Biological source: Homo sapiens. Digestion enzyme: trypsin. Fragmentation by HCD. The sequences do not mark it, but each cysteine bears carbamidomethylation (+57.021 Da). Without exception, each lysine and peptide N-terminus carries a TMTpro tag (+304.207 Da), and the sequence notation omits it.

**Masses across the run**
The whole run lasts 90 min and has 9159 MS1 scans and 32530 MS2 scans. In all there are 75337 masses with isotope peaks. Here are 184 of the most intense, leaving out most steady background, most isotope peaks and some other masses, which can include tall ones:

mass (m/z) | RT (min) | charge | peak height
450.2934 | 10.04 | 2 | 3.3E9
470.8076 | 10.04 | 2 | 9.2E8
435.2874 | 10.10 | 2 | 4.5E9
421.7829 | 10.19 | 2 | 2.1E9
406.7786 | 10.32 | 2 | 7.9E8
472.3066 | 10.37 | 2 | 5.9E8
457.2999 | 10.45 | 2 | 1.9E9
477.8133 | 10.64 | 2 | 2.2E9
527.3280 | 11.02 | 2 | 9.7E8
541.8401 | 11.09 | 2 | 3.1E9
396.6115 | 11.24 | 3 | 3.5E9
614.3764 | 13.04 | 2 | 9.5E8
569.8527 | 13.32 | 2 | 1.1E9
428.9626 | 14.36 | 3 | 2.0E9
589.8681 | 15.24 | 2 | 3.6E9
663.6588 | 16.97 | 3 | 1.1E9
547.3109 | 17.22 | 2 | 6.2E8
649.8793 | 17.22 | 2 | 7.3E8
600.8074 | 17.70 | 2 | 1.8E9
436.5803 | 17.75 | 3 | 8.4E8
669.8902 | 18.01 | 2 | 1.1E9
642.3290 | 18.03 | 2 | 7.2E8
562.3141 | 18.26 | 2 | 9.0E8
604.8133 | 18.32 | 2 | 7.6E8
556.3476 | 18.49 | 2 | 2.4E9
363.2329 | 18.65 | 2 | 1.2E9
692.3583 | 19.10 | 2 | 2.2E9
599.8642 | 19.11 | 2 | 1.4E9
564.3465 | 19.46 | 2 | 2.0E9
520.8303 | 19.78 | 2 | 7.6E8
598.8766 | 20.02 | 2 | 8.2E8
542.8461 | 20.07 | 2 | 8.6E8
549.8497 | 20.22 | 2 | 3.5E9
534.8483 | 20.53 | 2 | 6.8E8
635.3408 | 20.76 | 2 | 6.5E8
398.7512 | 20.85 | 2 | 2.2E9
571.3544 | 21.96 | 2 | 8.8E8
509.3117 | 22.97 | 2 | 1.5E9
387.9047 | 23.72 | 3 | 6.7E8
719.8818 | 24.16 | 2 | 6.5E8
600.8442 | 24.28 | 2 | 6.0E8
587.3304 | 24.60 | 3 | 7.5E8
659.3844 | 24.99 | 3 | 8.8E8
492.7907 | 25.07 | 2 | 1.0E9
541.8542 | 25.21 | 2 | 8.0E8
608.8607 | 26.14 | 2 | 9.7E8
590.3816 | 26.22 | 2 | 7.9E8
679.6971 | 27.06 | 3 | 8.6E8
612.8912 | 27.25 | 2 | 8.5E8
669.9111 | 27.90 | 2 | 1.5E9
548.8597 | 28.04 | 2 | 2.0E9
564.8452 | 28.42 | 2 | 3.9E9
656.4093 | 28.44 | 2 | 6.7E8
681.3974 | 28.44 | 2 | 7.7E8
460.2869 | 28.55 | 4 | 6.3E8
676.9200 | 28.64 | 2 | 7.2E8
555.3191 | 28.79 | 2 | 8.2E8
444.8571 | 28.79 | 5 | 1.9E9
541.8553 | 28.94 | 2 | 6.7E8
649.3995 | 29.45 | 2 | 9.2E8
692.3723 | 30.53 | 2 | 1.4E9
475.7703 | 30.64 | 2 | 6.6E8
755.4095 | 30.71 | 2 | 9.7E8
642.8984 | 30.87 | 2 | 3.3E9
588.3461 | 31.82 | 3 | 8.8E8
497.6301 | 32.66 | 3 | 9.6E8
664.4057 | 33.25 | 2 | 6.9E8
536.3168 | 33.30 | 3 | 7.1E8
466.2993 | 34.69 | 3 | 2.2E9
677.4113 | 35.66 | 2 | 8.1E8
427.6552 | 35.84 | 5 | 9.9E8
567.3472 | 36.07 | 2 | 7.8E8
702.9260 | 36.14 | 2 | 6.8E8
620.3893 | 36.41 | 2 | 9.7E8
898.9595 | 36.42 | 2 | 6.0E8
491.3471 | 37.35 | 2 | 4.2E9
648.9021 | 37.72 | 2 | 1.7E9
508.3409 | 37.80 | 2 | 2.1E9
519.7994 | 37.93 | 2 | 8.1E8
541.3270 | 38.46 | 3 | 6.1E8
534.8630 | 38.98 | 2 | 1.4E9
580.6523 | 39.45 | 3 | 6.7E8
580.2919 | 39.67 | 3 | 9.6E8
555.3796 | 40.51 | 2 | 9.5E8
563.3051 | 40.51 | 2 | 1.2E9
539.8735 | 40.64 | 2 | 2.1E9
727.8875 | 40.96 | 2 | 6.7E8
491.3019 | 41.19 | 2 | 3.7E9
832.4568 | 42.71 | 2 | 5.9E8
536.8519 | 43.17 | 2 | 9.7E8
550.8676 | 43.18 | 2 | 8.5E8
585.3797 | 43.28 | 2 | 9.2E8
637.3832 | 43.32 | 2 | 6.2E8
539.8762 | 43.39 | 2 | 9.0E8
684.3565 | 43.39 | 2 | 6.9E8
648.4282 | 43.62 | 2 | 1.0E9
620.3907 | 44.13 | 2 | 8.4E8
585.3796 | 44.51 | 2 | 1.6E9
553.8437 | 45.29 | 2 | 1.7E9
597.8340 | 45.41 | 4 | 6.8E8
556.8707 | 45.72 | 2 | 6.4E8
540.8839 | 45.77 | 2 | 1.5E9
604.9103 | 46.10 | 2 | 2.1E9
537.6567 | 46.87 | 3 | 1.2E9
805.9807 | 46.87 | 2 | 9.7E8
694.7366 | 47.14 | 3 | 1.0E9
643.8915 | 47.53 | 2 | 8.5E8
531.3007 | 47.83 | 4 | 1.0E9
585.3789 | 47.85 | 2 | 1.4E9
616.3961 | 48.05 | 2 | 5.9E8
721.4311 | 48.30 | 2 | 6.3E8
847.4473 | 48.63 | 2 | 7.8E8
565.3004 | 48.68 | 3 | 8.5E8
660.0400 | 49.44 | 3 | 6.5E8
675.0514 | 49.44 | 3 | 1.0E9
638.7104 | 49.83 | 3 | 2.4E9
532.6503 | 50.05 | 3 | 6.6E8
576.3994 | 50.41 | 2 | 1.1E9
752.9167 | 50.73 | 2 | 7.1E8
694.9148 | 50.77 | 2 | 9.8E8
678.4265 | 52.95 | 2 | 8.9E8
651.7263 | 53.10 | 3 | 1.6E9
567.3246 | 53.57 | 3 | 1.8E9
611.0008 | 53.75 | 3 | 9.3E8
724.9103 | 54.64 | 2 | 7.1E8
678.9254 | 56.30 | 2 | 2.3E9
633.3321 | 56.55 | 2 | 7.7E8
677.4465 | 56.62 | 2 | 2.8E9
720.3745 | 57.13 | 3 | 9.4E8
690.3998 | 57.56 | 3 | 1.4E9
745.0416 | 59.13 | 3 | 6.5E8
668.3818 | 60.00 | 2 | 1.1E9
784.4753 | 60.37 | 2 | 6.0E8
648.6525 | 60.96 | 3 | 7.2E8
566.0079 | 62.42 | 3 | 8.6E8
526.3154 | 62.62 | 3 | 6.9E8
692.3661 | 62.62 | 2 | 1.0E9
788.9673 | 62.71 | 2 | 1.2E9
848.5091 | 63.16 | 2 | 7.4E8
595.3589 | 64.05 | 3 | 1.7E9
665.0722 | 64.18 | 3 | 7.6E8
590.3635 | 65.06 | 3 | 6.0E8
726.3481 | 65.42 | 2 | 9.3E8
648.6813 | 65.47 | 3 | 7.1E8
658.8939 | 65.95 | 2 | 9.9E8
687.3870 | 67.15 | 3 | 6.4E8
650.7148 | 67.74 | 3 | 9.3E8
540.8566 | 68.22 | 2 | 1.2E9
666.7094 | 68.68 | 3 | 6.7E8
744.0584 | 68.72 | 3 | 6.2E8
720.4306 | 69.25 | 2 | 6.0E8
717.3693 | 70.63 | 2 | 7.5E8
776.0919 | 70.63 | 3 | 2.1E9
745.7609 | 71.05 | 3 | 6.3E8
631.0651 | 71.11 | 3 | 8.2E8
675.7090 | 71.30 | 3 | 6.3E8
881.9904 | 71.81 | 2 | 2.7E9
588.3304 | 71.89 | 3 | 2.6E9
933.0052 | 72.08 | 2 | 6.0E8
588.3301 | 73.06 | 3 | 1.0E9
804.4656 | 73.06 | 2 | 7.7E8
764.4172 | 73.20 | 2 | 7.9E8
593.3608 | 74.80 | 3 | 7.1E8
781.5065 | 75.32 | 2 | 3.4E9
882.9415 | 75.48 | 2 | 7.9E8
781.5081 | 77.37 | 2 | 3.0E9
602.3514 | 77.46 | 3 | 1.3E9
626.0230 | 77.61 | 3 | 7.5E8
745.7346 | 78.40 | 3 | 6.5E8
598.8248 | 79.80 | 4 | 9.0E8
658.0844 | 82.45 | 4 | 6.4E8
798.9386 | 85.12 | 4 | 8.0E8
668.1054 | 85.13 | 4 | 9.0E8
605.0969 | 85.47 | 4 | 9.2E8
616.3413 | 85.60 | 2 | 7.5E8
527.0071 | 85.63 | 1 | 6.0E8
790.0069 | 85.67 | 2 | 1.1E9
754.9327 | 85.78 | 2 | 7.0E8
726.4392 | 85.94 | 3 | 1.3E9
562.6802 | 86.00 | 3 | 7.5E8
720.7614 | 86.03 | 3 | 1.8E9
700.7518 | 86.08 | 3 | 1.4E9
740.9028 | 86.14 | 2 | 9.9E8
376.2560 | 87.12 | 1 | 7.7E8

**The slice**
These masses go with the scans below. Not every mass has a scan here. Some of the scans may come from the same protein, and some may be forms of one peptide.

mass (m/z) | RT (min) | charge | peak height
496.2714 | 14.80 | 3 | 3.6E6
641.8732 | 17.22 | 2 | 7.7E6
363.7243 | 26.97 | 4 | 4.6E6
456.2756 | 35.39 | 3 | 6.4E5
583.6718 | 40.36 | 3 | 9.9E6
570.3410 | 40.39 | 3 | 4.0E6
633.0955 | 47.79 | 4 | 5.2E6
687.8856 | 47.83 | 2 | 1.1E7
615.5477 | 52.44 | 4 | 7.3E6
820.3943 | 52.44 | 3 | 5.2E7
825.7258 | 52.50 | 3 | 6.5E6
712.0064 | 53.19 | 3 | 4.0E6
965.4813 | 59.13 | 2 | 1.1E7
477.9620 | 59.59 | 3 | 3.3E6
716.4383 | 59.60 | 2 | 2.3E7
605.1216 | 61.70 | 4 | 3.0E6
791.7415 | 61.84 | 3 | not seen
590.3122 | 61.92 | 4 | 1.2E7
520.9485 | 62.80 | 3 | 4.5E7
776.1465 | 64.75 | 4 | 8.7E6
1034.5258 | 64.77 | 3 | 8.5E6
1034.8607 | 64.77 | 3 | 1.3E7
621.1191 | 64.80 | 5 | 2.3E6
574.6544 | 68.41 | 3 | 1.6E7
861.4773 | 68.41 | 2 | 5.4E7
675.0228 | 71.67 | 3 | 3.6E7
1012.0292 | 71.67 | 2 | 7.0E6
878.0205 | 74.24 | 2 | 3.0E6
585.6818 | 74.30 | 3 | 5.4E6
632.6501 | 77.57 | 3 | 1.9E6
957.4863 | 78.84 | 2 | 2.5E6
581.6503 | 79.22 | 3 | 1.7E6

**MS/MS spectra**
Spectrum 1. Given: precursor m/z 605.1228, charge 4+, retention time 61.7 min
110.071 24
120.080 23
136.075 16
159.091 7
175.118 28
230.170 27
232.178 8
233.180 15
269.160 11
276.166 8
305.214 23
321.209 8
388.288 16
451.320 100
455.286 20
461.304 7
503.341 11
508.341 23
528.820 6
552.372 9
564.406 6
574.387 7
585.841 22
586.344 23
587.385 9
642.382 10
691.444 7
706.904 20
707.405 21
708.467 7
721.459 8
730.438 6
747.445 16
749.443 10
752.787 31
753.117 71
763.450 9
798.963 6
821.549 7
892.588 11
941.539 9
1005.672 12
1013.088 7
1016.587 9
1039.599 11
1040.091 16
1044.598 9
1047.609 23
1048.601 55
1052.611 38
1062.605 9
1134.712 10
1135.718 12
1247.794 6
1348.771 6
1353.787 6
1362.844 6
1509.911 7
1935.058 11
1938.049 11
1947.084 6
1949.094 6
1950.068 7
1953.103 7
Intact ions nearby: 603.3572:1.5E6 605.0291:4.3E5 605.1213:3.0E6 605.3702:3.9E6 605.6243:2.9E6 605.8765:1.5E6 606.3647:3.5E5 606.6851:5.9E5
Peptide matches:
1) GKDFNLELAIKTR (confidence 99%)
Protein: DNA-directed RNA polymerase II subunit RPB2 (POLR2B, P30876)
Annotation: y1 +R (175.118), y2 +T (276.166), y3 +K (708.467), y4 +I (821.549), y5 +A (892.588), y6 +L (1005.672), y6^2 (503.341), y7 +E (1134.712), y8 +L (1247.794), b3^2 +GKD (455.286), b4^2 +F (528.820), b5^2 +N (585.841), b6^2 +L (642.382), b7^2 +E (706.904), b8^2 +L (763.450), b9^2 +A (798.963), y3-17 (691.444), b4-17 (1039.599), imm F (120.080), cleaved tag (305.214), b5^2+i (586.344), b7^2+i (707.405), y7+i (1135.718)

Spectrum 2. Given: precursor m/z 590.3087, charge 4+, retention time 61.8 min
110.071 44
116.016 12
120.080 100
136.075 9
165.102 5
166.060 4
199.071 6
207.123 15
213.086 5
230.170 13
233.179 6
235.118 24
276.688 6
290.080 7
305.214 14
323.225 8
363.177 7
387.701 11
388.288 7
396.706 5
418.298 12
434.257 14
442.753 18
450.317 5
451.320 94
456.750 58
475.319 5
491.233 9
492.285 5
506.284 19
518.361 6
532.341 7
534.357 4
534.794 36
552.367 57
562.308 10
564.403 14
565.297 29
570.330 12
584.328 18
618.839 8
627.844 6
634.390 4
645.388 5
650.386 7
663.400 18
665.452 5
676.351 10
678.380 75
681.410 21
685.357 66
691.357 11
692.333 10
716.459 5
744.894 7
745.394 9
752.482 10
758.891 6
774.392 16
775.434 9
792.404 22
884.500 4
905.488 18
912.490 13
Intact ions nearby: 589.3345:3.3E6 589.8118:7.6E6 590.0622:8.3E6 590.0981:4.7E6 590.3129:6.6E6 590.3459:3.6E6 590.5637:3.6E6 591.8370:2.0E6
Peptide matches:
1) EMLPHVGVSDFCETK via the M+1 peak (confidence 99%)
Protein: DNA-directed RNA polymerase II subunit RPB2 (POLR2B, P30876)
Annotation: y1 +K (451.320), y2 +T (552.367), y2^2 (276.688), y3 +E (681.410), b1 +E (434.257), b2 +M (565.297), b3 +L (678.380), b4 +P (775.434), b5 +H (912.490), b5^2 (456.750), b6^2 +V (506.284), b7^2 +G (534.794), b8^2 +V (584.328), b9^2 +S (627.844), b10^2 +D (685.357), b11^2 +F (758.891), y2-18 (534.357), y3-18 (663.400), b9-18^2 (618.839), b10-18^2 (676.351), a3 (650.386), a5 (884.500), int. PH-28 (207.123), int. PH (235.118), int. CE (290.080), imm H (110.071), imm F (120.080), cleaved tag (305.214)

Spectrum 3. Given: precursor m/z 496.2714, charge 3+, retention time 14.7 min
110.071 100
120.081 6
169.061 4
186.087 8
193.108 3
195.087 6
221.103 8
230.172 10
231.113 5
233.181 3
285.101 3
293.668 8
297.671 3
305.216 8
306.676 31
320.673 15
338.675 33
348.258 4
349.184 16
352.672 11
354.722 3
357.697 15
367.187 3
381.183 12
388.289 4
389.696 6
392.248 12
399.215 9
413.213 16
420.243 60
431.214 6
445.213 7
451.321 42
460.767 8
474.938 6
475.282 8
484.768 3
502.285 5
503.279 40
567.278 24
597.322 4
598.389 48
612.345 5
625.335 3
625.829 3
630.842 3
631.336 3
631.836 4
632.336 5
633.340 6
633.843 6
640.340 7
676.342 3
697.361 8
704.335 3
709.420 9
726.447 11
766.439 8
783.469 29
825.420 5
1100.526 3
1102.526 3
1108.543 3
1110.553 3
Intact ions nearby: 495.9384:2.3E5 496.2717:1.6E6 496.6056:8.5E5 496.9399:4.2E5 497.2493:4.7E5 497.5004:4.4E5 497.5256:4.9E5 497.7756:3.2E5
Peptide matches:
1) DM[Oxidation]HGQFK (confidence 99%)
Protein: Protein transport protein Sec23A (SEC23A, Q15436)
Annotation: y1 +K (451.321), y2 +F (598.389), y3 +Q (726.447), y4 +G (783.469), y5^2 +H (460.767), b1 +D (420.243), b2 +M[Oxidation] (567.278), b3 +H (704.335), b3^2 (352.672), b4^2 +G (381.183), b5^2 +Q (445.213), y3-17 (709.420), y4-17 (766.439), b2-64 (503.279), b3-64 (640.340), b4-64 (697.361), b5-64 (825.420), a1 (392.248), a3 (676.342), prec-64^3 (474.938), int. GQ (186.087), int. HG (195.087), int. M[Oxidation]H (285.101), imm H (110.071), imm F (120.081), cleaved tag (305.216)

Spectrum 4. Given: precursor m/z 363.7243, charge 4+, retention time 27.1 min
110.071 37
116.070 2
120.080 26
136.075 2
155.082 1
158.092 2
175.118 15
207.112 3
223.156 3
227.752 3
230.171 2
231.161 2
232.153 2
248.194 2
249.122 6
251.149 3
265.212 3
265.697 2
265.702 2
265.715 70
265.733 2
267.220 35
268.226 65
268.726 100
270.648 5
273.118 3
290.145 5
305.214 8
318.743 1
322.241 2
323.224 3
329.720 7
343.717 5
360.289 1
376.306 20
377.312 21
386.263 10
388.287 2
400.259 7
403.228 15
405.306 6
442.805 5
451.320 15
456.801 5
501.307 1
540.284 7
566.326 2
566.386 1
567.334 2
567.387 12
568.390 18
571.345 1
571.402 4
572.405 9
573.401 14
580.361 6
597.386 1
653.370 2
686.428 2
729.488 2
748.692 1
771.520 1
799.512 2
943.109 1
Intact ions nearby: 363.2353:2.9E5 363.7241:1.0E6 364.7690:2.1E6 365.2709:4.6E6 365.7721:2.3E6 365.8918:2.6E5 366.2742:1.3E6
Peptide matches:
1) RGPALLHIDR (confidence 99%)
Protein: DNA excision repair protein ERCC-6 (ERCC6, Q03468)
Annotation: y1 +R (175.118), y2 +D (290.145), y3 +I (403.228), y4 +H (540.284), y4^2 (270.648), y5 +L (653.370), b1^2 +R (231.161), b4 +GPA (686.428), b4^2 (343.717), b5 +L (799.512), b5^2 (400.259), b6^2 +L (456.801), y1-17 (158.092), y2-17 (273.118), b2-17 (501.307), b3-18 (597.386), a5 (771.520), imm H (110.071), cleaved tag (305.214)

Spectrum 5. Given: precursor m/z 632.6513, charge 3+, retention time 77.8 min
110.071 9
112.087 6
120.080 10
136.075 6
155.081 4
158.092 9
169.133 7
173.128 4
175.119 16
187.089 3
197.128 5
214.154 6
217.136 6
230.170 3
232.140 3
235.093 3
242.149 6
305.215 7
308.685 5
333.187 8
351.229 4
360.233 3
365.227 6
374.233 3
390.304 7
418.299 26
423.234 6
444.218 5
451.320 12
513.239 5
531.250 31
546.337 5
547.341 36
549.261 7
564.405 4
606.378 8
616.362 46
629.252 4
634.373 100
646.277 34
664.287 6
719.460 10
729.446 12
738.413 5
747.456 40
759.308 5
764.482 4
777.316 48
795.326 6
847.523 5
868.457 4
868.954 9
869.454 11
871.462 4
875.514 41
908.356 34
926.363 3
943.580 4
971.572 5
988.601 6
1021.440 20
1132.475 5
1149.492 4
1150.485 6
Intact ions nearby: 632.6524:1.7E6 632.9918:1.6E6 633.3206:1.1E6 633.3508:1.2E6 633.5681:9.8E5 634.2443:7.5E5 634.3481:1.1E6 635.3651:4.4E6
Peptide matches: no peptide assigned

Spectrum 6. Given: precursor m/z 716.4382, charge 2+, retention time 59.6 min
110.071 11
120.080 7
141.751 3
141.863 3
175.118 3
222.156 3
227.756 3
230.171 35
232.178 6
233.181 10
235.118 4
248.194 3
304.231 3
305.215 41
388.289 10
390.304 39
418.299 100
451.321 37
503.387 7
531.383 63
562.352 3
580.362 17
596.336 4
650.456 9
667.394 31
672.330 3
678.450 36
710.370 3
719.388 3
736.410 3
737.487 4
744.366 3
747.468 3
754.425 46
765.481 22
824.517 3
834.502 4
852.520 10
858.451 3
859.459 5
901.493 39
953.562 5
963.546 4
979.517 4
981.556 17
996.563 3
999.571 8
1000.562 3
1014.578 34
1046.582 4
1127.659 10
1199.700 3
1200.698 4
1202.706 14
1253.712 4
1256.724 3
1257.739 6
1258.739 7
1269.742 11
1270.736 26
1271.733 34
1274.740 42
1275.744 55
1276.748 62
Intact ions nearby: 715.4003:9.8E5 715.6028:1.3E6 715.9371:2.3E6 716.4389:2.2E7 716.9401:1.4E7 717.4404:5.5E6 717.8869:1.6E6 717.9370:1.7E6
Peptide matches:
1) LLFSSEK (confidence 99%)
Protein: Ubiquitin carboxyl-terminal hydrolase MINDY-3 (MINDY3, Q9H8M7)
Annotation: y1 +K (451.321), y2 +E (580.362), y3 +S (667.394), y4 +S (754.425), y5 +F (901.493), y6 +L (1014.578), b1 +L (418.299), b2 +L (531.383), b3 +F (678.450), b4 +S (765.481), b5 +S (852.520), b6 +E (981.556), y2-18 (562.352), y4-18 (736.410), y6-18 (996.563), b4-18 (747.468), b5-18 (834.502), b6-18 (963.546), a1 (390.304), a2 (503.387), a3 (650.456), a4 (737.487), a5 (824.517), a6 (953.562), imm F (120.080), cleaved tag (305.215)

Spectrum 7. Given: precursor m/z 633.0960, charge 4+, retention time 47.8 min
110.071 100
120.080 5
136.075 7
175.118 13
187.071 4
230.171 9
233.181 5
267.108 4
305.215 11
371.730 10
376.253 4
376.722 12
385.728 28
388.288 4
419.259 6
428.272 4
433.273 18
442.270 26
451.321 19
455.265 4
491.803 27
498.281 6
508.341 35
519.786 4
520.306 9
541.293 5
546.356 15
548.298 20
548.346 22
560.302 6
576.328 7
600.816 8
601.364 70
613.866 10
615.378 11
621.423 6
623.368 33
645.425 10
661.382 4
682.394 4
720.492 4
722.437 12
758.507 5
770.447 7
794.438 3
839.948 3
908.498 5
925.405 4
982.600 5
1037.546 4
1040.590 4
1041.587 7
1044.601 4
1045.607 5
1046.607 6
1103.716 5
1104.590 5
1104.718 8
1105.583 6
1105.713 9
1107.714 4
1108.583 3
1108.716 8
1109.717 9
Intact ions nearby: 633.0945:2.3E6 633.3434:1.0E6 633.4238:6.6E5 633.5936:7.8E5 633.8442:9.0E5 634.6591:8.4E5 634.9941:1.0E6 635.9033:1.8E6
Peptide matches:
1) QISHLVIMHEEGEVDGK (confidence 99%)
Protein: Vinculin (VCL, P18206)
Annotation: y1 +K (451.321), y2 +G (508.341), y3 +D (623.368), y4 +V (722.437), y6 +GE (908.498), y7 +E (1037.546), b1 +Q (433.273), b2 +I (546.356), b4 +SH (770.447), b4^2 (385.728), b5^2 +L (442.270), b6 +V (982.600), b6^2 (491.803), b7^2 +I (548.346), b8^2 +M (613.866), b9^2 +H (682.394), b9^3 (455.265), b10^3 +E (498.281), b11^3 +E (541.293), b12^2 +G (839.948), b12^3 (560.302), b3-18 (615.378), b4-18^2 (376.722), int. EG (187.071), int. HE (267.108), imm H (110.071), cleaved tag (305.215)

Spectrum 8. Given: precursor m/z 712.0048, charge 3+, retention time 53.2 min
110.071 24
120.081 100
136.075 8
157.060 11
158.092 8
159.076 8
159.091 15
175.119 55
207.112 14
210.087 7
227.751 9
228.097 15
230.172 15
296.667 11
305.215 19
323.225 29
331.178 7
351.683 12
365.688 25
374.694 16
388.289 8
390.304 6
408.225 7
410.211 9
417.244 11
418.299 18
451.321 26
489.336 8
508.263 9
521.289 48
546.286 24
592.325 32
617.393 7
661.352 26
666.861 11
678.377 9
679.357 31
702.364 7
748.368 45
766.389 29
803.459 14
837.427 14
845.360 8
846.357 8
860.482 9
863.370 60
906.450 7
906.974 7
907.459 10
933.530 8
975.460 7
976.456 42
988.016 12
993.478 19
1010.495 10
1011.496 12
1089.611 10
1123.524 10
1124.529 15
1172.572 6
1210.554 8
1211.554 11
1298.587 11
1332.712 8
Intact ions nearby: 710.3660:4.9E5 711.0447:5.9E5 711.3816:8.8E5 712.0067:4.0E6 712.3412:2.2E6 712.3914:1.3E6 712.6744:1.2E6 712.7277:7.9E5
Peptide matches:
1) TDASSASSFLDSDELER (confidence 99%)
Protein: RNA-binding protein 39 (RBM39, Q14498)
Annotation: y1 +R (175.119), y3 +LE (417.244), y4 +E (546.286), y7 +DSD (863.370), y8 +L (976.456), y9 +F (1123.524), y10 +S (1210.554), b2 +TD (521.289), b3 +A (592.325), b4 +S (679.357), b5 +S (766.389), b6 +A (837.427), b8 +SS (1011.496), y1-17 (158.092), y7-18 (845.360), b4-18 (661.352), b7-18 (906.450), b8-18 (993.478), int. AS (159.076), imm F (120.081), cleaved tag (305.215), y7-18+i (846.357)

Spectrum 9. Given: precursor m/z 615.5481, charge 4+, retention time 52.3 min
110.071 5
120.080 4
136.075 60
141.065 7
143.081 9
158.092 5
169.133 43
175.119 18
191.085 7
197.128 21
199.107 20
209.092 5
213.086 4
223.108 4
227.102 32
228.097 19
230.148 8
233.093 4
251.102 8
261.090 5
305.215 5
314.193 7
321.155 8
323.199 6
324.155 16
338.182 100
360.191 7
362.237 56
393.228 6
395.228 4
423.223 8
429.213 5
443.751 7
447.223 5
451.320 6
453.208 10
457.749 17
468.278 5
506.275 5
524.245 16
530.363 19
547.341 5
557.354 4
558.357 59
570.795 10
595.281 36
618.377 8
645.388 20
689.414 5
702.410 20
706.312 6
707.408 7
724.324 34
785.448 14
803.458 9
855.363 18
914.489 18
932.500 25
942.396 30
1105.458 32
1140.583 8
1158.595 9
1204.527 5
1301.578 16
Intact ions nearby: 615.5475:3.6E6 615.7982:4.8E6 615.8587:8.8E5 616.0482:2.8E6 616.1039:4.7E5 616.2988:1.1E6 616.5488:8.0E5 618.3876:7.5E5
Peptide matches:
1) GPVSGTEPEPVYSMEAADYR (confidence 99%)
Protein: Src substrate cortactin (CTTN, Q14247)
Annotation: y1 +R (175.119), y2 +Y (338.182), y3 +D (453.208), y4 +A (524.245), y5 +A (595.281), y6 +E (724.324), y7 +M (855.363), y8 +S (942.396), y9 +Y (1105.458), y10 +V (1204.527), y11 +P (1301.578), b1 +G (362.237), b3 +PV (558.357), b4 +S (645.388), b5 +G (702.410), b6 +T (803.458), b7 +E (932.500), b9 +PE (1158.595), y1-17 (158.092), y2-17 (321.155), y6-18 (706.312), b6-18 (785.448), b7-18 (914.489), b9-18 (1140.583), a3 (530.363), int. AA (143.081), int. PV-28 (169.133), int. PV (197.128), int. EP-28 (199.107), int. EP-18 (209.092), int. YS-28 (223.108), int. EP (227.102), int. ME-28 (233.093), int. YS (251.102), int. ME (261.090), int. PEP (324.155), int. PVY (360.191), int. PEPV (423.223), int. PVYS (447.223), imm Y (136.075), cleaved tag (305.215)

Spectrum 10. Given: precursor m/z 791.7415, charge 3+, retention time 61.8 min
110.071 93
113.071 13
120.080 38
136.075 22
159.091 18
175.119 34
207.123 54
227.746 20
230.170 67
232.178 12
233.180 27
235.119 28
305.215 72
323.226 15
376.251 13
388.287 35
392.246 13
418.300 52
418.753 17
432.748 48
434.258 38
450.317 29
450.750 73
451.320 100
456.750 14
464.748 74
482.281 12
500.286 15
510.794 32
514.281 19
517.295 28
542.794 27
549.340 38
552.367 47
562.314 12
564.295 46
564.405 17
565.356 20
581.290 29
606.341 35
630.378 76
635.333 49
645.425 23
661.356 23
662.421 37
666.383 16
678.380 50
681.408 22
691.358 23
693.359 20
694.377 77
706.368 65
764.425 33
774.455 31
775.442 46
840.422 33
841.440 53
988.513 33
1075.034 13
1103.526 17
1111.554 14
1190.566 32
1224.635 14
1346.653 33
Peptide matches:
1) EM[Oxidation]LPHVGVSDFCETK (confidence 99%)
Protein: DNA-directed RNA polymerase II subunit RPB2 (POLR2B, P30876)
Annotation: y1 +K (451.320), y2 +T (552.367), y3 +E (681.408), y4 +C (841.440), y5 +F (988.513), y6 +D (1103.526), y7 +S (1190.566), y9 +GV (1346.653), y12^2 +PHV (840.422), b1 +E (434.258), b2 +M[Oxidation] (581.290), b3 +L (694.377), b5^2 +PH (464.748), b6^2 +V (514.281), b7^2 +G (542.794), b10^2 +VSD (693.359), b2-64 (517.295), b3-64 (630.378), a3 (666.383), imm H (110.071), imm F (120.080), cleaved tag (305.215)

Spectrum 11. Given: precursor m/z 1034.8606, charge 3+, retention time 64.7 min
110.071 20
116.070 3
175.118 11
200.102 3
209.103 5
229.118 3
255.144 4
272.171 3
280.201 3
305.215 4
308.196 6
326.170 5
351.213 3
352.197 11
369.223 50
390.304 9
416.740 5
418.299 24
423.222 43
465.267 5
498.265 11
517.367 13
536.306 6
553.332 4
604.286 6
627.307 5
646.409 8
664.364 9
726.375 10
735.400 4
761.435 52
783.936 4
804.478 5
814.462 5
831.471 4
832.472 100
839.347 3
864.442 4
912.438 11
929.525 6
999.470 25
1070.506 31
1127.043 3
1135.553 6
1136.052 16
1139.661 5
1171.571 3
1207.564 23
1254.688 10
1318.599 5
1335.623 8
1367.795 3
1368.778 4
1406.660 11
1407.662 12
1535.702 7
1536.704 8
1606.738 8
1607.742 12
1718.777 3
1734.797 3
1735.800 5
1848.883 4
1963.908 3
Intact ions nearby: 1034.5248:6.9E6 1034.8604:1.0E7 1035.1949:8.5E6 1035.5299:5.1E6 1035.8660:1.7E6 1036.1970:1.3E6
Peptide matches:
1) IVEDAPPIDLQAEAQHASGEVEEPPR via the M+1 peak (confidence 85%)
Protein: DNA-directed RNA polymerase II subunit RPB2 (POLR2B, P30876)
Annotation: y1 +R (175.118), y2 +P (272.171), y3 +P (369.223), y4 +E (498.265), y5 +E (627.307), y6 +V (726.375), y8 +GE (912.438), y9 +S (999.470), y10 +A (1070.506), y11 +H (1207.564), y11^2 (604.286), y12 +Q (1335.623), y13 +A (1406.660), y14 +E (1535.702), y15 +A (1606.738), y16 +Q (1734.797), y21^2 (1135.553), b1 +I (418.299), b2 +V (517.367), b3 +E (646.409), b4 +D (761.435), b5 +A (832.472), b6 +P (929.525), b8 +PI (1139.661), b9 +D (1254.688), y2-17 (255.144), y3-18 (351.213), y3-17 (352.197), y12-17 (1318.599), y21-17^2 (1127.043), b5-18 (814.462), a1 (390.304), a5 (804.478), int. QA (200.102), int. HA (209.103), int. VE (229.118), int. PPI (308.196), int. PID (326.170), int. PPID (423.222), int. PPIDL (536.306), int. PPIDLQ (664.364), imm H (110.071), cleaved tag (305.215), y21^2+i (1136.052), y13+i (1407.662), y14+i (1536.704), y15+i (1607.742), y16+i (1735.800)

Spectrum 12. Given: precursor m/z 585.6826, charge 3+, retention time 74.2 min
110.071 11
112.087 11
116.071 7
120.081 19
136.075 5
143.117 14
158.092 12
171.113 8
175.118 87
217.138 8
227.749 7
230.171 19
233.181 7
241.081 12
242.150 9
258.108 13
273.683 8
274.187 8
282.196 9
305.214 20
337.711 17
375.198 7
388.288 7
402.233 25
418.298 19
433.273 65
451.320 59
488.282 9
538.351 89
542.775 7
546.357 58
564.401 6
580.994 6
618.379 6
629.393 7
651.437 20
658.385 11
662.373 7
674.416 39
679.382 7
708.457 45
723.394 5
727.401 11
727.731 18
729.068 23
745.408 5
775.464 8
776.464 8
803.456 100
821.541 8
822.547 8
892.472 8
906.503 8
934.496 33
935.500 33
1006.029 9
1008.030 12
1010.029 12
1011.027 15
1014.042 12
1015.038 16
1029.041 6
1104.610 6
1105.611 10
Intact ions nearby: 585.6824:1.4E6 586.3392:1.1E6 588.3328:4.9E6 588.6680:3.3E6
Peptide matches:
1) QLQEMLGLSK (confidence 99%)
Protein: Protein transport protein Sec23A (SEC23A, Q15436)
Annotation: y1 +K (451.320), y2 +S (538.351), y3 +L (651.437), y4 +G (708.457), y5 +L (821.541), b1 +Q (433.273), b2 +L (546.357), b3 +Q (674.416), b4 +E (803.456), b5 +M (934.496), b7 +LG (1104.610), a4 (775.464), a5 (906.503), int. LG-28 (143.117), int. LG (171.113), int. LQ (242.150), int. QE (258.108), cleaved tag (305.214), a4+i (776.464), b5+i (935.500)

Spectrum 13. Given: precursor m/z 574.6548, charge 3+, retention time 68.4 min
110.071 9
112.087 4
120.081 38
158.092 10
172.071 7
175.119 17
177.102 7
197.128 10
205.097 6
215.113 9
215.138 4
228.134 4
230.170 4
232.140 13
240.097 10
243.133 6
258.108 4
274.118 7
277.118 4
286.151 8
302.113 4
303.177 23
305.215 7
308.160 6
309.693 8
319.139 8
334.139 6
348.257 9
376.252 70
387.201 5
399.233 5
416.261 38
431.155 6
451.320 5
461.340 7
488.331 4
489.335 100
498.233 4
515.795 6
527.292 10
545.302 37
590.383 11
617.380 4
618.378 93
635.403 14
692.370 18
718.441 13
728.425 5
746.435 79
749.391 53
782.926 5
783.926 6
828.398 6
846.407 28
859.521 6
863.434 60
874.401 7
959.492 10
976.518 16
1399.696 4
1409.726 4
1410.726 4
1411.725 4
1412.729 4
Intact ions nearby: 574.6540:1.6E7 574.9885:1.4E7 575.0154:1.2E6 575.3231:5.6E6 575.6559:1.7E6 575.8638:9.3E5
Peptide matches:
1) ALEQLNGFELAGR (confidence 99%)
Protein: RNA-binding protein 39 (RBM39, Q14498) (or a close relative)
Annotation: y1 +R (175.119), y2 +G (232.140), y3 +A (303.177), y4 +L (416.261), y5 +E (545.302), y6 +F (692.370), y7 +G (749.391), y8 +N (863.434), y9 +L (976.518), b1 +A (376.252), b2 +L (489.335), b3 +E (618.378), b4 +Q (746.435), b5 +L (859.521), y1-17 (158.092), y2-17 (215.113), y3-17 (286.151), y4-17 (399.233), y5-18 (527.292), y8-17 (846.407), y9-17 (959.492), b4-18 (728.425), a1 (348.257), a2 (461.340), a3 (590.383), a4 (718.441), int. NG (172.071), int. GF-28 (177.102), int. GF (205.097), int. LE-28 (215.138), int. LN (228.134), int. EQ-18 (240.097), int. LE (243.133), int. EQ (258.108), int. FE (277.118), int. NGF (319.139), int. GFE (334.139), imm R-17 (112.087), imm F (120.081), cleaved tag (305.215)

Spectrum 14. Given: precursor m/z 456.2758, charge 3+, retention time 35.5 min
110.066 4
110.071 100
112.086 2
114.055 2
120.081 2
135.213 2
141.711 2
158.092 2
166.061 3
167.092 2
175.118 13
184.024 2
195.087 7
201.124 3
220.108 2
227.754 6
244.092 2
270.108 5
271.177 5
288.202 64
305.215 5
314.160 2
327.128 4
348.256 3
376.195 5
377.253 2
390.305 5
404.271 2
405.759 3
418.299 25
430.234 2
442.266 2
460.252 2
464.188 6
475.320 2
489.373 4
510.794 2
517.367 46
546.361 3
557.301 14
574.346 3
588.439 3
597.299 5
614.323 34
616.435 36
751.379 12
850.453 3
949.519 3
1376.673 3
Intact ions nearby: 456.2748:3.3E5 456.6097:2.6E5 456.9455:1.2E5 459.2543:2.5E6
Peptide matches:
1) LVVHGPGDLR (confidence 99%)
Protein: Sorbitol dehydrogenase (SORD, Q00796)
Annotation: y1 +R (175.118), y2 +L (288.202), y4 +GD (460.252), y5 +P (557.301), y6 +G (614.323), y7 +H (751.379), y7^2 (376.195), y8 +V (850.453), y9 +V (949.519), b1 +L (418.299), b2 +V (517.367), b3 +V (616.435), b4^2 +H (377.253), b5^2 +G (405.759), y1-17 (158.092), y2-17 (271.177), y6-17 (597.299), a1 (390.305), a2 (489.373), a3 (588.439), int. HG-28 (167.092), int. HG (195.087), int. PGD (270.108), int. GPGD (327.128), imm H (110.071), imm R-17 (112.086), cleaved tag (305.215)

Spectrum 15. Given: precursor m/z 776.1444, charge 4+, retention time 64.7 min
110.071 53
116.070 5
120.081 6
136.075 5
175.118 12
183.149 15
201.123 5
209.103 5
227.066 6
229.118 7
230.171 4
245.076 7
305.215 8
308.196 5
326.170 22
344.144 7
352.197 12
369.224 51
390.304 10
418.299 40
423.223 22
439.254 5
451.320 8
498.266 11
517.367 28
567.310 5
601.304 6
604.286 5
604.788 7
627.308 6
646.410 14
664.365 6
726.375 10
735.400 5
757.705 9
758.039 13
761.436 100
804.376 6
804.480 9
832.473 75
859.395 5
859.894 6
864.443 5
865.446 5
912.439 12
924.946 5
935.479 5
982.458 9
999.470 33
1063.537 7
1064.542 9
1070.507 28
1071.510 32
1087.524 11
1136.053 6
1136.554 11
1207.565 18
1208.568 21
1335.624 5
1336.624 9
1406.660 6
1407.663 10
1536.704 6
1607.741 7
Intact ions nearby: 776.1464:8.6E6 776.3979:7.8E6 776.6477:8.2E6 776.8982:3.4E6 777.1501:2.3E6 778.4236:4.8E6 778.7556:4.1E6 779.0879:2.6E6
Peptide matches:
1) IVEDAPPIDLQAEAQHASGEVEEPPR (confidence 99%)
Protein: DNA-directed RNA polymerase II subunit RPB2 (POLR2B, P30876)
Annotation: y1 +R (175.118), y3 +PP (369.224), y4 +E (498.266), y5 +E (627.308), y6 +V (726.375), y8 +GE (912.439), y9 +S (999.470), y10 +A (1070.507), y11 +H (1207.565), y11^2 (604.286), y12 +Q (1335.624), y13 +A (1406.660), b1 +I (418.299), b2 +V (517.367), b3 +E (646.410), b4 +D (761.436), b5 +A (832.473), y3-17 (352.197), y16-17^2 (859.395), a1 (390.304), a5 (804.480), int. VE-28 (201.123), int. HA (209.103), int. ED-18 (227.066), int. VE (229.118), int. ED (245.076), int. PPI (308.196), int. PID (326.170), int. VED (344.144), int. PPID (423.223), int. PIDL (439.254), int. PIDLQ (567.310), int. PPIDLQ (664.365), imm H (110.071), cleaved tag (305.215), y11^2+i (604.788), y16-17^2+i (859.894), y10+i (1071.510), y11+i (1208.568)

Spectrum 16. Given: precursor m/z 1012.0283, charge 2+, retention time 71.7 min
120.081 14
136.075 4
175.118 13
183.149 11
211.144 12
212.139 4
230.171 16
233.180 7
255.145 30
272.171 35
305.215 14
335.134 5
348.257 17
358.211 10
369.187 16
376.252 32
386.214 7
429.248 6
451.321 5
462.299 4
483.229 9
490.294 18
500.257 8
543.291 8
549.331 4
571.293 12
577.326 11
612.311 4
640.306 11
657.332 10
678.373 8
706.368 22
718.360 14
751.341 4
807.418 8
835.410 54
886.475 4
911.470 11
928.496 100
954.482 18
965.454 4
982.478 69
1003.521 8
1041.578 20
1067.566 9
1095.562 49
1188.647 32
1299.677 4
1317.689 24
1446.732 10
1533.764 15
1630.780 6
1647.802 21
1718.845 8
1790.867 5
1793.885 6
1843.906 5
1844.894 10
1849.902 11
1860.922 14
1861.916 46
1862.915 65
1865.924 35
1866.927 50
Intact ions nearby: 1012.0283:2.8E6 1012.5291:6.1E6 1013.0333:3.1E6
Peptide matches:
1) ANSEEFIPIFANNPR (confidence 99%)
Protein: Vacuolar protein sorting-associated protein 11 homolog (VPS11, Q9H270)
Annotation: y1 +R (175.118), y2 +P (272.171), y3 +N (386.214), y4 +N (500.257), y5 +A (571.293), y6 +F (718.360), y8 +PI (928.496), y9 +I (1041.578), y10 +F (1188.647), y11 +E (1317.689), y12 +E (1446.732), y13 +S (1533.764), y14 +N (1647.802), b1 +A (376.252), b2 +N (490.294), b3 +S (577.326), b4 +E (706.368), b5 +E (835.410), b6 +F (982.478), b7 +I (1095.562), y2-17 (255.145), y3-17 (369.187), y4-17 (483.229), y8-17 (911.470), y11-18 (1299.677), y14-17 (1630.780), b6-17 (965.454), a1 (348.257), a2 (462.299), a3 (549.331), a4 (678.373), a5 (807.418), a6 (954.482), a7 (1067.566), prec-17^2 (1003.521), int. IP-28 (183.149), int. IP (211.144), int. FIP (358.211), int. PIFA (429.248), int. PIFAN (543.291), int. PIFANN (657.332), imm F (120.081), cleaved tag (305.215)

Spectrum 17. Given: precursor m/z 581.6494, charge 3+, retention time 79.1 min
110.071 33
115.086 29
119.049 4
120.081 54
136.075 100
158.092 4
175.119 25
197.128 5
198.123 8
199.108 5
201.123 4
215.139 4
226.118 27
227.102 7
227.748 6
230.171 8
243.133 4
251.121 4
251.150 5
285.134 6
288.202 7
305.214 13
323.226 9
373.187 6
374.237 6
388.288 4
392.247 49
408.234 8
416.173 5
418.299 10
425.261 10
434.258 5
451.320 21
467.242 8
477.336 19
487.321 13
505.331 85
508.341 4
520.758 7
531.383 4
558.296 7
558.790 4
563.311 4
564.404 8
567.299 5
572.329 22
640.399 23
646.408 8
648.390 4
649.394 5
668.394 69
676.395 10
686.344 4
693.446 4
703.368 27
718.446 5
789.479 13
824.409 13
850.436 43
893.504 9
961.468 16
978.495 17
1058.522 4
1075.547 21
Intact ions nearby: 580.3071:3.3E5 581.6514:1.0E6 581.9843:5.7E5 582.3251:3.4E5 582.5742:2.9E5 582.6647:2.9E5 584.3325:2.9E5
Peptide matches:
1) SLYPQFMFHLR (confidence 99%)
Protein: Protein transport protein Sec23A (SEC23A, Q15436) (or a close relative)
Annotation: y1 +R (175.119), y2 +L (288.202), y3 +H (425.261), y4 +F (572.329), y5 +M (703.368), y6 +F (850.436), y7 +Q (978.495), y8 +P (1075.547), b1 +S (392.247), b2 +L (505.331), b3 +Y (668.394), b5 +PQ (893.504), y1-17 (158.092), y3-17 (408.234), y5-17 (686.344), y7-17 (961.468), y8-17 (1058.522), b2-18 (487.321), a2 (477.336), a3 (640.399), int. PQ-28 (198.123), int. PQ (226.118), int. HL (251.150), int. FH (285.134), int. PQF (373.187), int. MFH (416.173), imm H (110.071), imm F (120.081), imm Y (136.075), cleaved tag (305.214)

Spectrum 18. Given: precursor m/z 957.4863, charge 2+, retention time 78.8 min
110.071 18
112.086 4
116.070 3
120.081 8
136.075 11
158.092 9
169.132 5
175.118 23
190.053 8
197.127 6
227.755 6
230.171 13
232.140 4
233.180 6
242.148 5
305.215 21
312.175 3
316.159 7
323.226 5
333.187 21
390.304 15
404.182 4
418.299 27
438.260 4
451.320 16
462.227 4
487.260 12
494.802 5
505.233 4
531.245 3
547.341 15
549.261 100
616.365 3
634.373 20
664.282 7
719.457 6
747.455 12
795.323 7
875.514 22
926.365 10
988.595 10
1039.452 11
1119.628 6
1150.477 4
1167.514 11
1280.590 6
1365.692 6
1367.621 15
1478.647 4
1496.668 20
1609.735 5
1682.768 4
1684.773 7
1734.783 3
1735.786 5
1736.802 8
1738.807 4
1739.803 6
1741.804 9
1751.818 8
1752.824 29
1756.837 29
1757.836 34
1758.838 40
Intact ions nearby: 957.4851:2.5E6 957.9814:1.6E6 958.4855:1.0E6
Peptide matches:
1) IESIQLMMDSETGR (confidence 99%)
Protein: RNA-binding protein 39 (RBM39, Q14498)
Annotation: y1 +R (175.118), y2 +G (232.140), y3 +T (333.187), y4 +E (462.227), y5 +S (549.261), y6 +D (664.282), y7 +M (795.323), y8 +M (926.365), y9 +L (1039.452), y10 +Q (1167.514), y11 +I (1280.590), y12 +S (1367.621), y13 +E (1496.668), b1 +I (418.299), b2 +E (547.341), b3 +S (634.373), b4 +I (747.455), b5 +Q (875.514), b6 +L (988.595), b7 +M (1119.628), b9 +MD (1365.692), y1-17 (158.092), y3-17 (316.159), y5-18 (531.245), y10-17 (1150.477), y13-18 (1478.647), b3-18 (616.365), a1 (390.304), a4 (719.457), int. IQ (242.148), imm R-17 (112.086), cleaved tag (305.215)

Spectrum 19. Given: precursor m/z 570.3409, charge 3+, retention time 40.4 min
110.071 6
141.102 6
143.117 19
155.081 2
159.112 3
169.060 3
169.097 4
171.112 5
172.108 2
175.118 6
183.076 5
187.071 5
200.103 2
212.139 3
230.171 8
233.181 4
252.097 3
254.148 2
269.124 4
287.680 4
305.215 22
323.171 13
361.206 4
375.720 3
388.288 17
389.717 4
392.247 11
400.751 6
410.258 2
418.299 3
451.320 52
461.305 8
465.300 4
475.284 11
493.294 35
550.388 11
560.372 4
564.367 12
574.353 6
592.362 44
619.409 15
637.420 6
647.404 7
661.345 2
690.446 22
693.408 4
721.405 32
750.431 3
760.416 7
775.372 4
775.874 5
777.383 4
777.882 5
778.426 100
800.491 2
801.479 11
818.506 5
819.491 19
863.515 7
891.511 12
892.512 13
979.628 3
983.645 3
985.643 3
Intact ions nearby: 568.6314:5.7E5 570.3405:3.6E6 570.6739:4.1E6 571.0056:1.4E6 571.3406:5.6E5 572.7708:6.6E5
Peptide matches:
1) STVEGIQAS[Dehydrated]VK (confidence 90%)
Protein: Vinculin (VCL, P18206)
Annotation: y1 +K (451.320), y2 +V (550.388), y3 +S[Dehydrated] (619.409), y4 +A (690.446), y5 +Q (818.506), b1 +S (392.247), b2 +T (493.294), b3 +V (592.362), b4 +E (721.405), b5 +G (778.426), b6 +I (891.511), y5-18 (800.491), y5-17 (801.479), y5-18^2 (400.751), b2-18 (475.284), b3-18 (574.353), b5-18 (760.416), a2 (465.300), a3 (564.367), a4 (693.408), a5 (750.431), a6 (863.515), int. S[Dehydrated]V-28 (141.102), int. GI-28 (143.117), int. EG-18 (169.060), int. S[Dehydrated]V (169.097), int. GI (171.112), int. QA-28 (172.108), int. EG (187.071), int. QA (200.103), int. QAS[Dehydrated] (269.124), cleaved tag (305.215), b6+i (892.512)

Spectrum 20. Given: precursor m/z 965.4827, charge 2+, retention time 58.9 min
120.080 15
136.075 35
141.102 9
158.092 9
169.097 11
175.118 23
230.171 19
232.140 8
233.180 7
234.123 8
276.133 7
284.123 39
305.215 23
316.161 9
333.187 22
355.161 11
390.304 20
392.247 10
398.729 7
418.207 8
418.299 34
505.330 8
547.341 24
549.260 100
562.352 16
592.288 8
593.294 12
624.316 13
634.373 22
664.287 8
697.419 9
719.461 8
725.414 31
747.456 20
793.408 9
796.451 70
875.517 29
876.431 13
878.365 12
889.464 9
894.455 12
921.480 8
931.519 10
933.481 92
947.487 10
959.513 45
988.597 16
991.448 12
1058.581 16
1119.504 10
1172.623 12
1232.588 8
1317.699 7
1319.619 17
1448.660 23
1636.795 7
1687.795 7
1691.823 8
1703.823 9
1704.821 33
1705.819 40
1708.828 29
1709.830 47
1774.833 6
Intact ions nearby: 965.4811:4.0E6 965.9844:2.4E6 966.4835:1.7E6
Compared with scan 18, the neutral mass is about 15.99 Da heavier. The peaks in common include that scan's b4, b5, b6, y1, y2, y3, y5 and y6.
Peptide matches:
1) IESIQLM[Oxidation]MDSETGR (confidence 55%)
2) IESIQLMM[Oxidation]DSETGR (confidence 40%)
Positional isomers that this scan does not fully resolve.
Protein: RNA-binding protein 39 (RBM39, Q14498)
Annotation for the leading candidate: y1 +R (175.118), y2 +G (232.140), y3 +T (333.187), y5 +SE (549.260), y6 +D (664.287), b1 +I (418.299), b2 +E (547.341), b3 +S (634.373), b4 +I (747.456), b5 +Q (875.517), b6 +L (988.597), y1-17 (158.092), y3-17 (316.161), y8-64 (878.365), y9-64 (991.448), y10-64 (1119.504), y11-64 (1232.588), y12-64 (1319.619), y13-64 (1448.660), b9-64 (1317.699), a1 (390.304), a4 (719.461), prec-64^2 (933.481), cleaved tag (305.215)

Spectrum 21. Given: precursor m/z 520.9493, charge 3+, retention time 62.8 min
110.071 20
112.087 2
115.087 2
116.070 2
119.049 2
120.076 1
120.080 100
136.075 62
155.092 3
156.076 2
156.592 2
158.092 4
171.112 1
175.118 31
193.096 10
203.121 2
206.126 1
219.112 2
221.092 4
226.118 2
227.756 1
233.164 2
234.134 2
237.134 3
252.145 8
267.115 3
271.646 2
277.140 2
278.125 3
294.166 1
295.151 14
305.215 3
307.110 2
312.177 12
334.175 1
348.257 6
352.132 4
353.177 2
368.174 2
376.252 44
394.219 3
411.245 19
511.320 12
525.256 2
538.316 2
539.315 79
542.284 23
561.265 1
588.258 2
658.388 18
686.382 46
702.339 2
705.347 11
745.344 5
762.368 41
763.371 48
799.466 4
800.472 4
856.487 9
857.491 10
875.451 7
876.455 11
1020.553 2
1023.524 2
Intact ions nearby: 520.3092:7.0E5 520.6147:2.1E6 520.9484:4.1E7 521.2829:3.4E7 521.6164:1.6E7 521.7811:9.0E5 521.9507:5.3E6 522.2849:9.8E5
Peptide matches:
1) AYFLGYMVHR (confidence 99%)
Protein: DNA-directed RNA polymerase II subunit RPB2 (POLR2B, P30876)
Annotation: y1 +R (175.118), y2 +H (312.177), y2^2 (156.592), y3 +V (411.245), y3^2 (206.126), y4 +M (542.284), y4^2 (271.646), y5 +Y (705.347), y5^2 (353.177), y6 +G (762.368), y7 +L (875.451), b1 +A (376.252), b2 +Y (539.315), b3 +F (686.382), b4 +L (799.466), b5 +G (856.487), y1-17 (158.092), y2-18 (294.166), y2-17 (295.151), y3-17 (394.219), y4-17 (525.256), y6-17 (745.344), a1 (348.257), a2 (511.320), a3 (658.388), int. LG (171.112), int. GY-28 (193.096), int. GY (221.092), int. VH (237.134), int. LGY (334.175), int. GYM (352.132), int. MVH (368.174), imm H (110.071), imm R-17 (112.087), imm F (120.080), imm Y (136.075), cleaved tag (305.215)

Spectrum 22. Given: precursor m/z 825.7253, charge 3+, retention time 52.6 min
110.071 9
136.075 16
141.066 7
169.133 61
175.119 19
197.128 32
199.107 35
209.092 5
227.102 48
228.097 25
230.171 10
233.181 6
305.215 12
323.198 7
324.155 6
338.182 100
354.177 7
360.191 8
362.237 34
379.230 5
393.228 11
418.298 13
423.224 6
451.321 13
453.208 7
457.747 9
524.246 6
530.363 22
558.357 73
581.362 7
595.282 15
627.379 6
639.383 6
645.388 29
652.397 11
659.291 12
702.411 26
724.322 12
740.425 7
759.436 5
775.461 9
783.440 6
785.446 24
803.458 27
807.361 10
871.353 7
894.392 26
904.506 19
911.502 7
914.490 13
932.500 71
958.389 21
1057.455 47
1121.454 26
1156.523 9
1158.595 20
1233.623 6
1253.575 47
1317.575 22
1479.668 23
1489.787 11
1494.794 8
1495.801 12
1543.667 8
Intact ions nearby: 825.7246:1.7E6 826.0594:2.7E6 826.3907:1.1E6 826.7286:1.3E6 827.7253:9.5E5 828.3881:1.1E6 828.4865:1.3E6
Against scan 9, the neutral mass is about 15.99 Da heavier. Recurring here: scan 9's b7, b9, y1, y2, y3, y4, y5 and y6. Shifted by that mass: that scan's y7 to 871.353, y8 to 958.389, y9 to 1121.454, y11 to 1317.575.
Peptide matches:
1) GPVSGTEPEPVYSM[Oxidation]EAADYR (confidence 99%)
Protein: Src substrate cortactin (CTTN, Q14247)
Annotation: y1 +R (175.119), y2 +Y (338.182), y3 +D (453.208), y4 +A (524.246), y5 +A (595.282), y6 +E (724.322), y7 +M[Oxidation] (871.353), y8 +S (958.389), y9 +Y (1121.454), y11 +PV (1317.575), y11^2 (659.291), y13 +PE (1543.667), b1 +G (362.237), b3 +PV (558.357), b4 +S (645.388), b5 +G (702.411), b6 +T (803.458), b7 +E (932.500), b9 +PE (1158.595), y7-64 (807.361), y8-64 (894.392), y9-64 (1057.455), y10-64 (1156.523), y11-64 (1253.575), y13-64 (1479.668), b4-18 (627.379), b6-18 (785.446), b7-18 (914.490), a3 (530.363), a6 (775.461), a7 (904.506), int. PV-28 (169.133), int. PV (197.128), int. EP-28 (199.107), int. EP-18 (209.092), int. EP (227.102), int. PEP (324.155), int. PVY (360.191), int. PEPV (423.224), imm Y (136.075), cleaved tag (305.215)

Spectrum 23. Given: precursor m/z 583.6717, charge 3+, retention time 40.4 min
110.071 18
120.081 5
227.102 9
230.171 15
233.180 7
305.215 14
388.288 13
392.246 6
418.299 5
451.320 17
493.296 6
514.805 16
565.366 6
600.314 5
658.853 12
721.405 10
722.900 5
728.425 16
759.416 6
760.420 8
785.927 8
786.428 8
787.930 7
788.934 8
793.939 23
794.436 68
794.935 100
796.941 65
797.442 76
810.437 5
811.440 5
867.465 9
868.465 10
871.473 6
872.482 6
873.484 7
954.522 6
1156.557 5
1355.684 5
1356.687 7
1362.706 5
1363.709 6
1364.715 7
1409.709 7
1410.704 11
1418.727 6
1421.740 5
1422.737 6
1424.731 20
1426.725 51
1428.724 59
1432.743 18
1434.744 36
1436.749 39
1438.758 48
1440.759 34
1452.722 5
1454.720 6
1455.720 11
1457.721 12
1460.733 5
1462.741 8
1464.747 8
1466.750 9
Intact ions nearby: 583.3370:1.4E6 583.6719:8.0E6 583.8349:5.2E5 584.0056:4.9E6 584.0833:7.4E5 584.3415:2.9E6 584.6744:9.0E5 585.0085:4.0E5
Peptide matches: no confident match

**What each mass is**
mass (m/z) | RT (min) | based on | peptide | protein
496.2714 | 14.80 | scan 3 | DM[Oxidation]HGQFK | SEC23A
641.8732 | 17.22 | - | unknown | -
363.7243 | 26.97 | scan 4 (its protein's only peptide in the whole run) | RGPALLHIDR | ERCC6 (rests on one peptide)
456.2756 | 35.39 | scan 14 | LVVHGPGDLR | SORD
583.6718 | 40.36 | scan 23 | unknown | -
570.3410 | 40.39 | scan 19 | STVEGIQAS[Dehydrated]VK | VCL
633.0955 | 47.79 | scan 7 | QISHLVIMHEEGEVDGK | VCL
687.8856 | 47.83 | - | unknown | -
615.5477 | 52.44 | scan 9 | GPVSGTEPEPVYSMEAADYR | CTTN
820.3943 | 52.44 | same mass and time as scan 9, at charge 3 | GPVSGTEPEPVYSMEAADYR | CTTN
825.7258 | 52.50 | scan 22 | GPVSGTEPEPVYSM[Oxidation]EAADYR | CTTN
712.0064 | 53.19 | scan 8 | TDASSASSFLDSDELER | RBM39
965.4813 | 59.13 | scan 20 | IESIQLM[Oxidation]MDSETGR (site uncertain) | RBM39
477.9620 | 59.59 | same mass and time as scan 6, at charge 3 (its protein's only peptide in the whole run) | LLFSSEK | MINDY3 (rests on one peptide)
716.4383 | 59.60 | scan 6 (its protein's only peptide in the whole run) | LLFSSEK | MINDY3 (rests on one peptide)
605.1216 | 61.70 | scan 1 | GKDFNLELAIKTR | POLR2B
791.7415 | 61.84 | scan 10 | EM[Oxidation]LPHVGVSDFCETK | POLR2B
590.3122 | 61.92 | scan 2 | EMLPHVGVSDFCETK via the M+1 peak | POLR2B
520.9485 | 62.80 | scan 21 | AYFLGYMVHR | POLR2B
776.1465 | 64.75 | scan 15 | IVEDAPPIDLQAEAQHASGEVEEPPR | POLR2B
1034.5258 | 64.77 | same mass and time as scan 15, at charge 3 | IVEDAPPIDLQAEAQHASGEVEEPPR | POLR2B
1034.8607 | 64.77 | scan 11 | IVEDAPPIDLQAEAQHASGEVEEPPR via the M+1 peak | POLR2B
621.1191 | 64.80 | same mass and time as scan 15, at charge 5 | IVEDAPPIDLQAEAQHASGEVEEPPR | POLR2B
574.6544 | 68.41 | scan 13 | ALEQLNGFELAGR | RBM39 (or a close relative)
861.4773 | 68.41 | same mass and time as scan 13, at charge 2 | ALEQLNGFELAGR | RBM39 (or a close relative)
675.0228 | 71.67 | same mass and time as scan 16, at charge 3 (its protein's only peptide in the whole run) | ANSEEFIPIFANNPR | VPS11 (rests on one peptide)
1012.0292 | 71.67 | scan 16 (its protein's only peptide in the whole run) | ANSEEFIPIFANNPR | VPS11 (rests on one peptide)
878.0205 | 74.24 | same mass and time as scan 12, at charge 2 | QLQEMLGLSK | SEC23A
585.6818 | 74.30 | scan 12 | QLQEMLGLSK | SEC23A
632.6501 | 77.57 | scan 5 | unknown | -
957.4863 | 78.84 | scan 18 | IESIQLMMDSETGR | RBM39
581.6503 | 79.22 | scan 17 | SLYPQFMFHLR | SEC23A (or a close relative)

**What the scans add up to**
- Scans 1, 2, 10, 11, 15 and 21: 4 peptides of DNA-directed RNA polymerase II subunit RPB2 (POLR2B, P30876). These scans cover residues 58-83, 346-360, 362-371 and 426-438 of its 1174 residues.
- Scans 3, 12 and 17: 3 peptides of Protein transport protein Sec23A (SEC23A, Q15436). These scans cover residues 199-208, 393-399 and 575-585 of its 765 residues. 1 of the peptides could also come from a close relative.
- Scans 7 and 19: 2 peptides of Vinculin (VCL, P18206). These scans cover residues 19-35 and 656-666 of its 1134 residues.
- Scans 8, 13, 18 and 20: 3 peptides of RNA-binding protein 39 (RBM39, Q14498). These scans cover residues 276-289, 307-319 and 330-346 of its 530 residues. 1 of the peptides could also come from a close relative.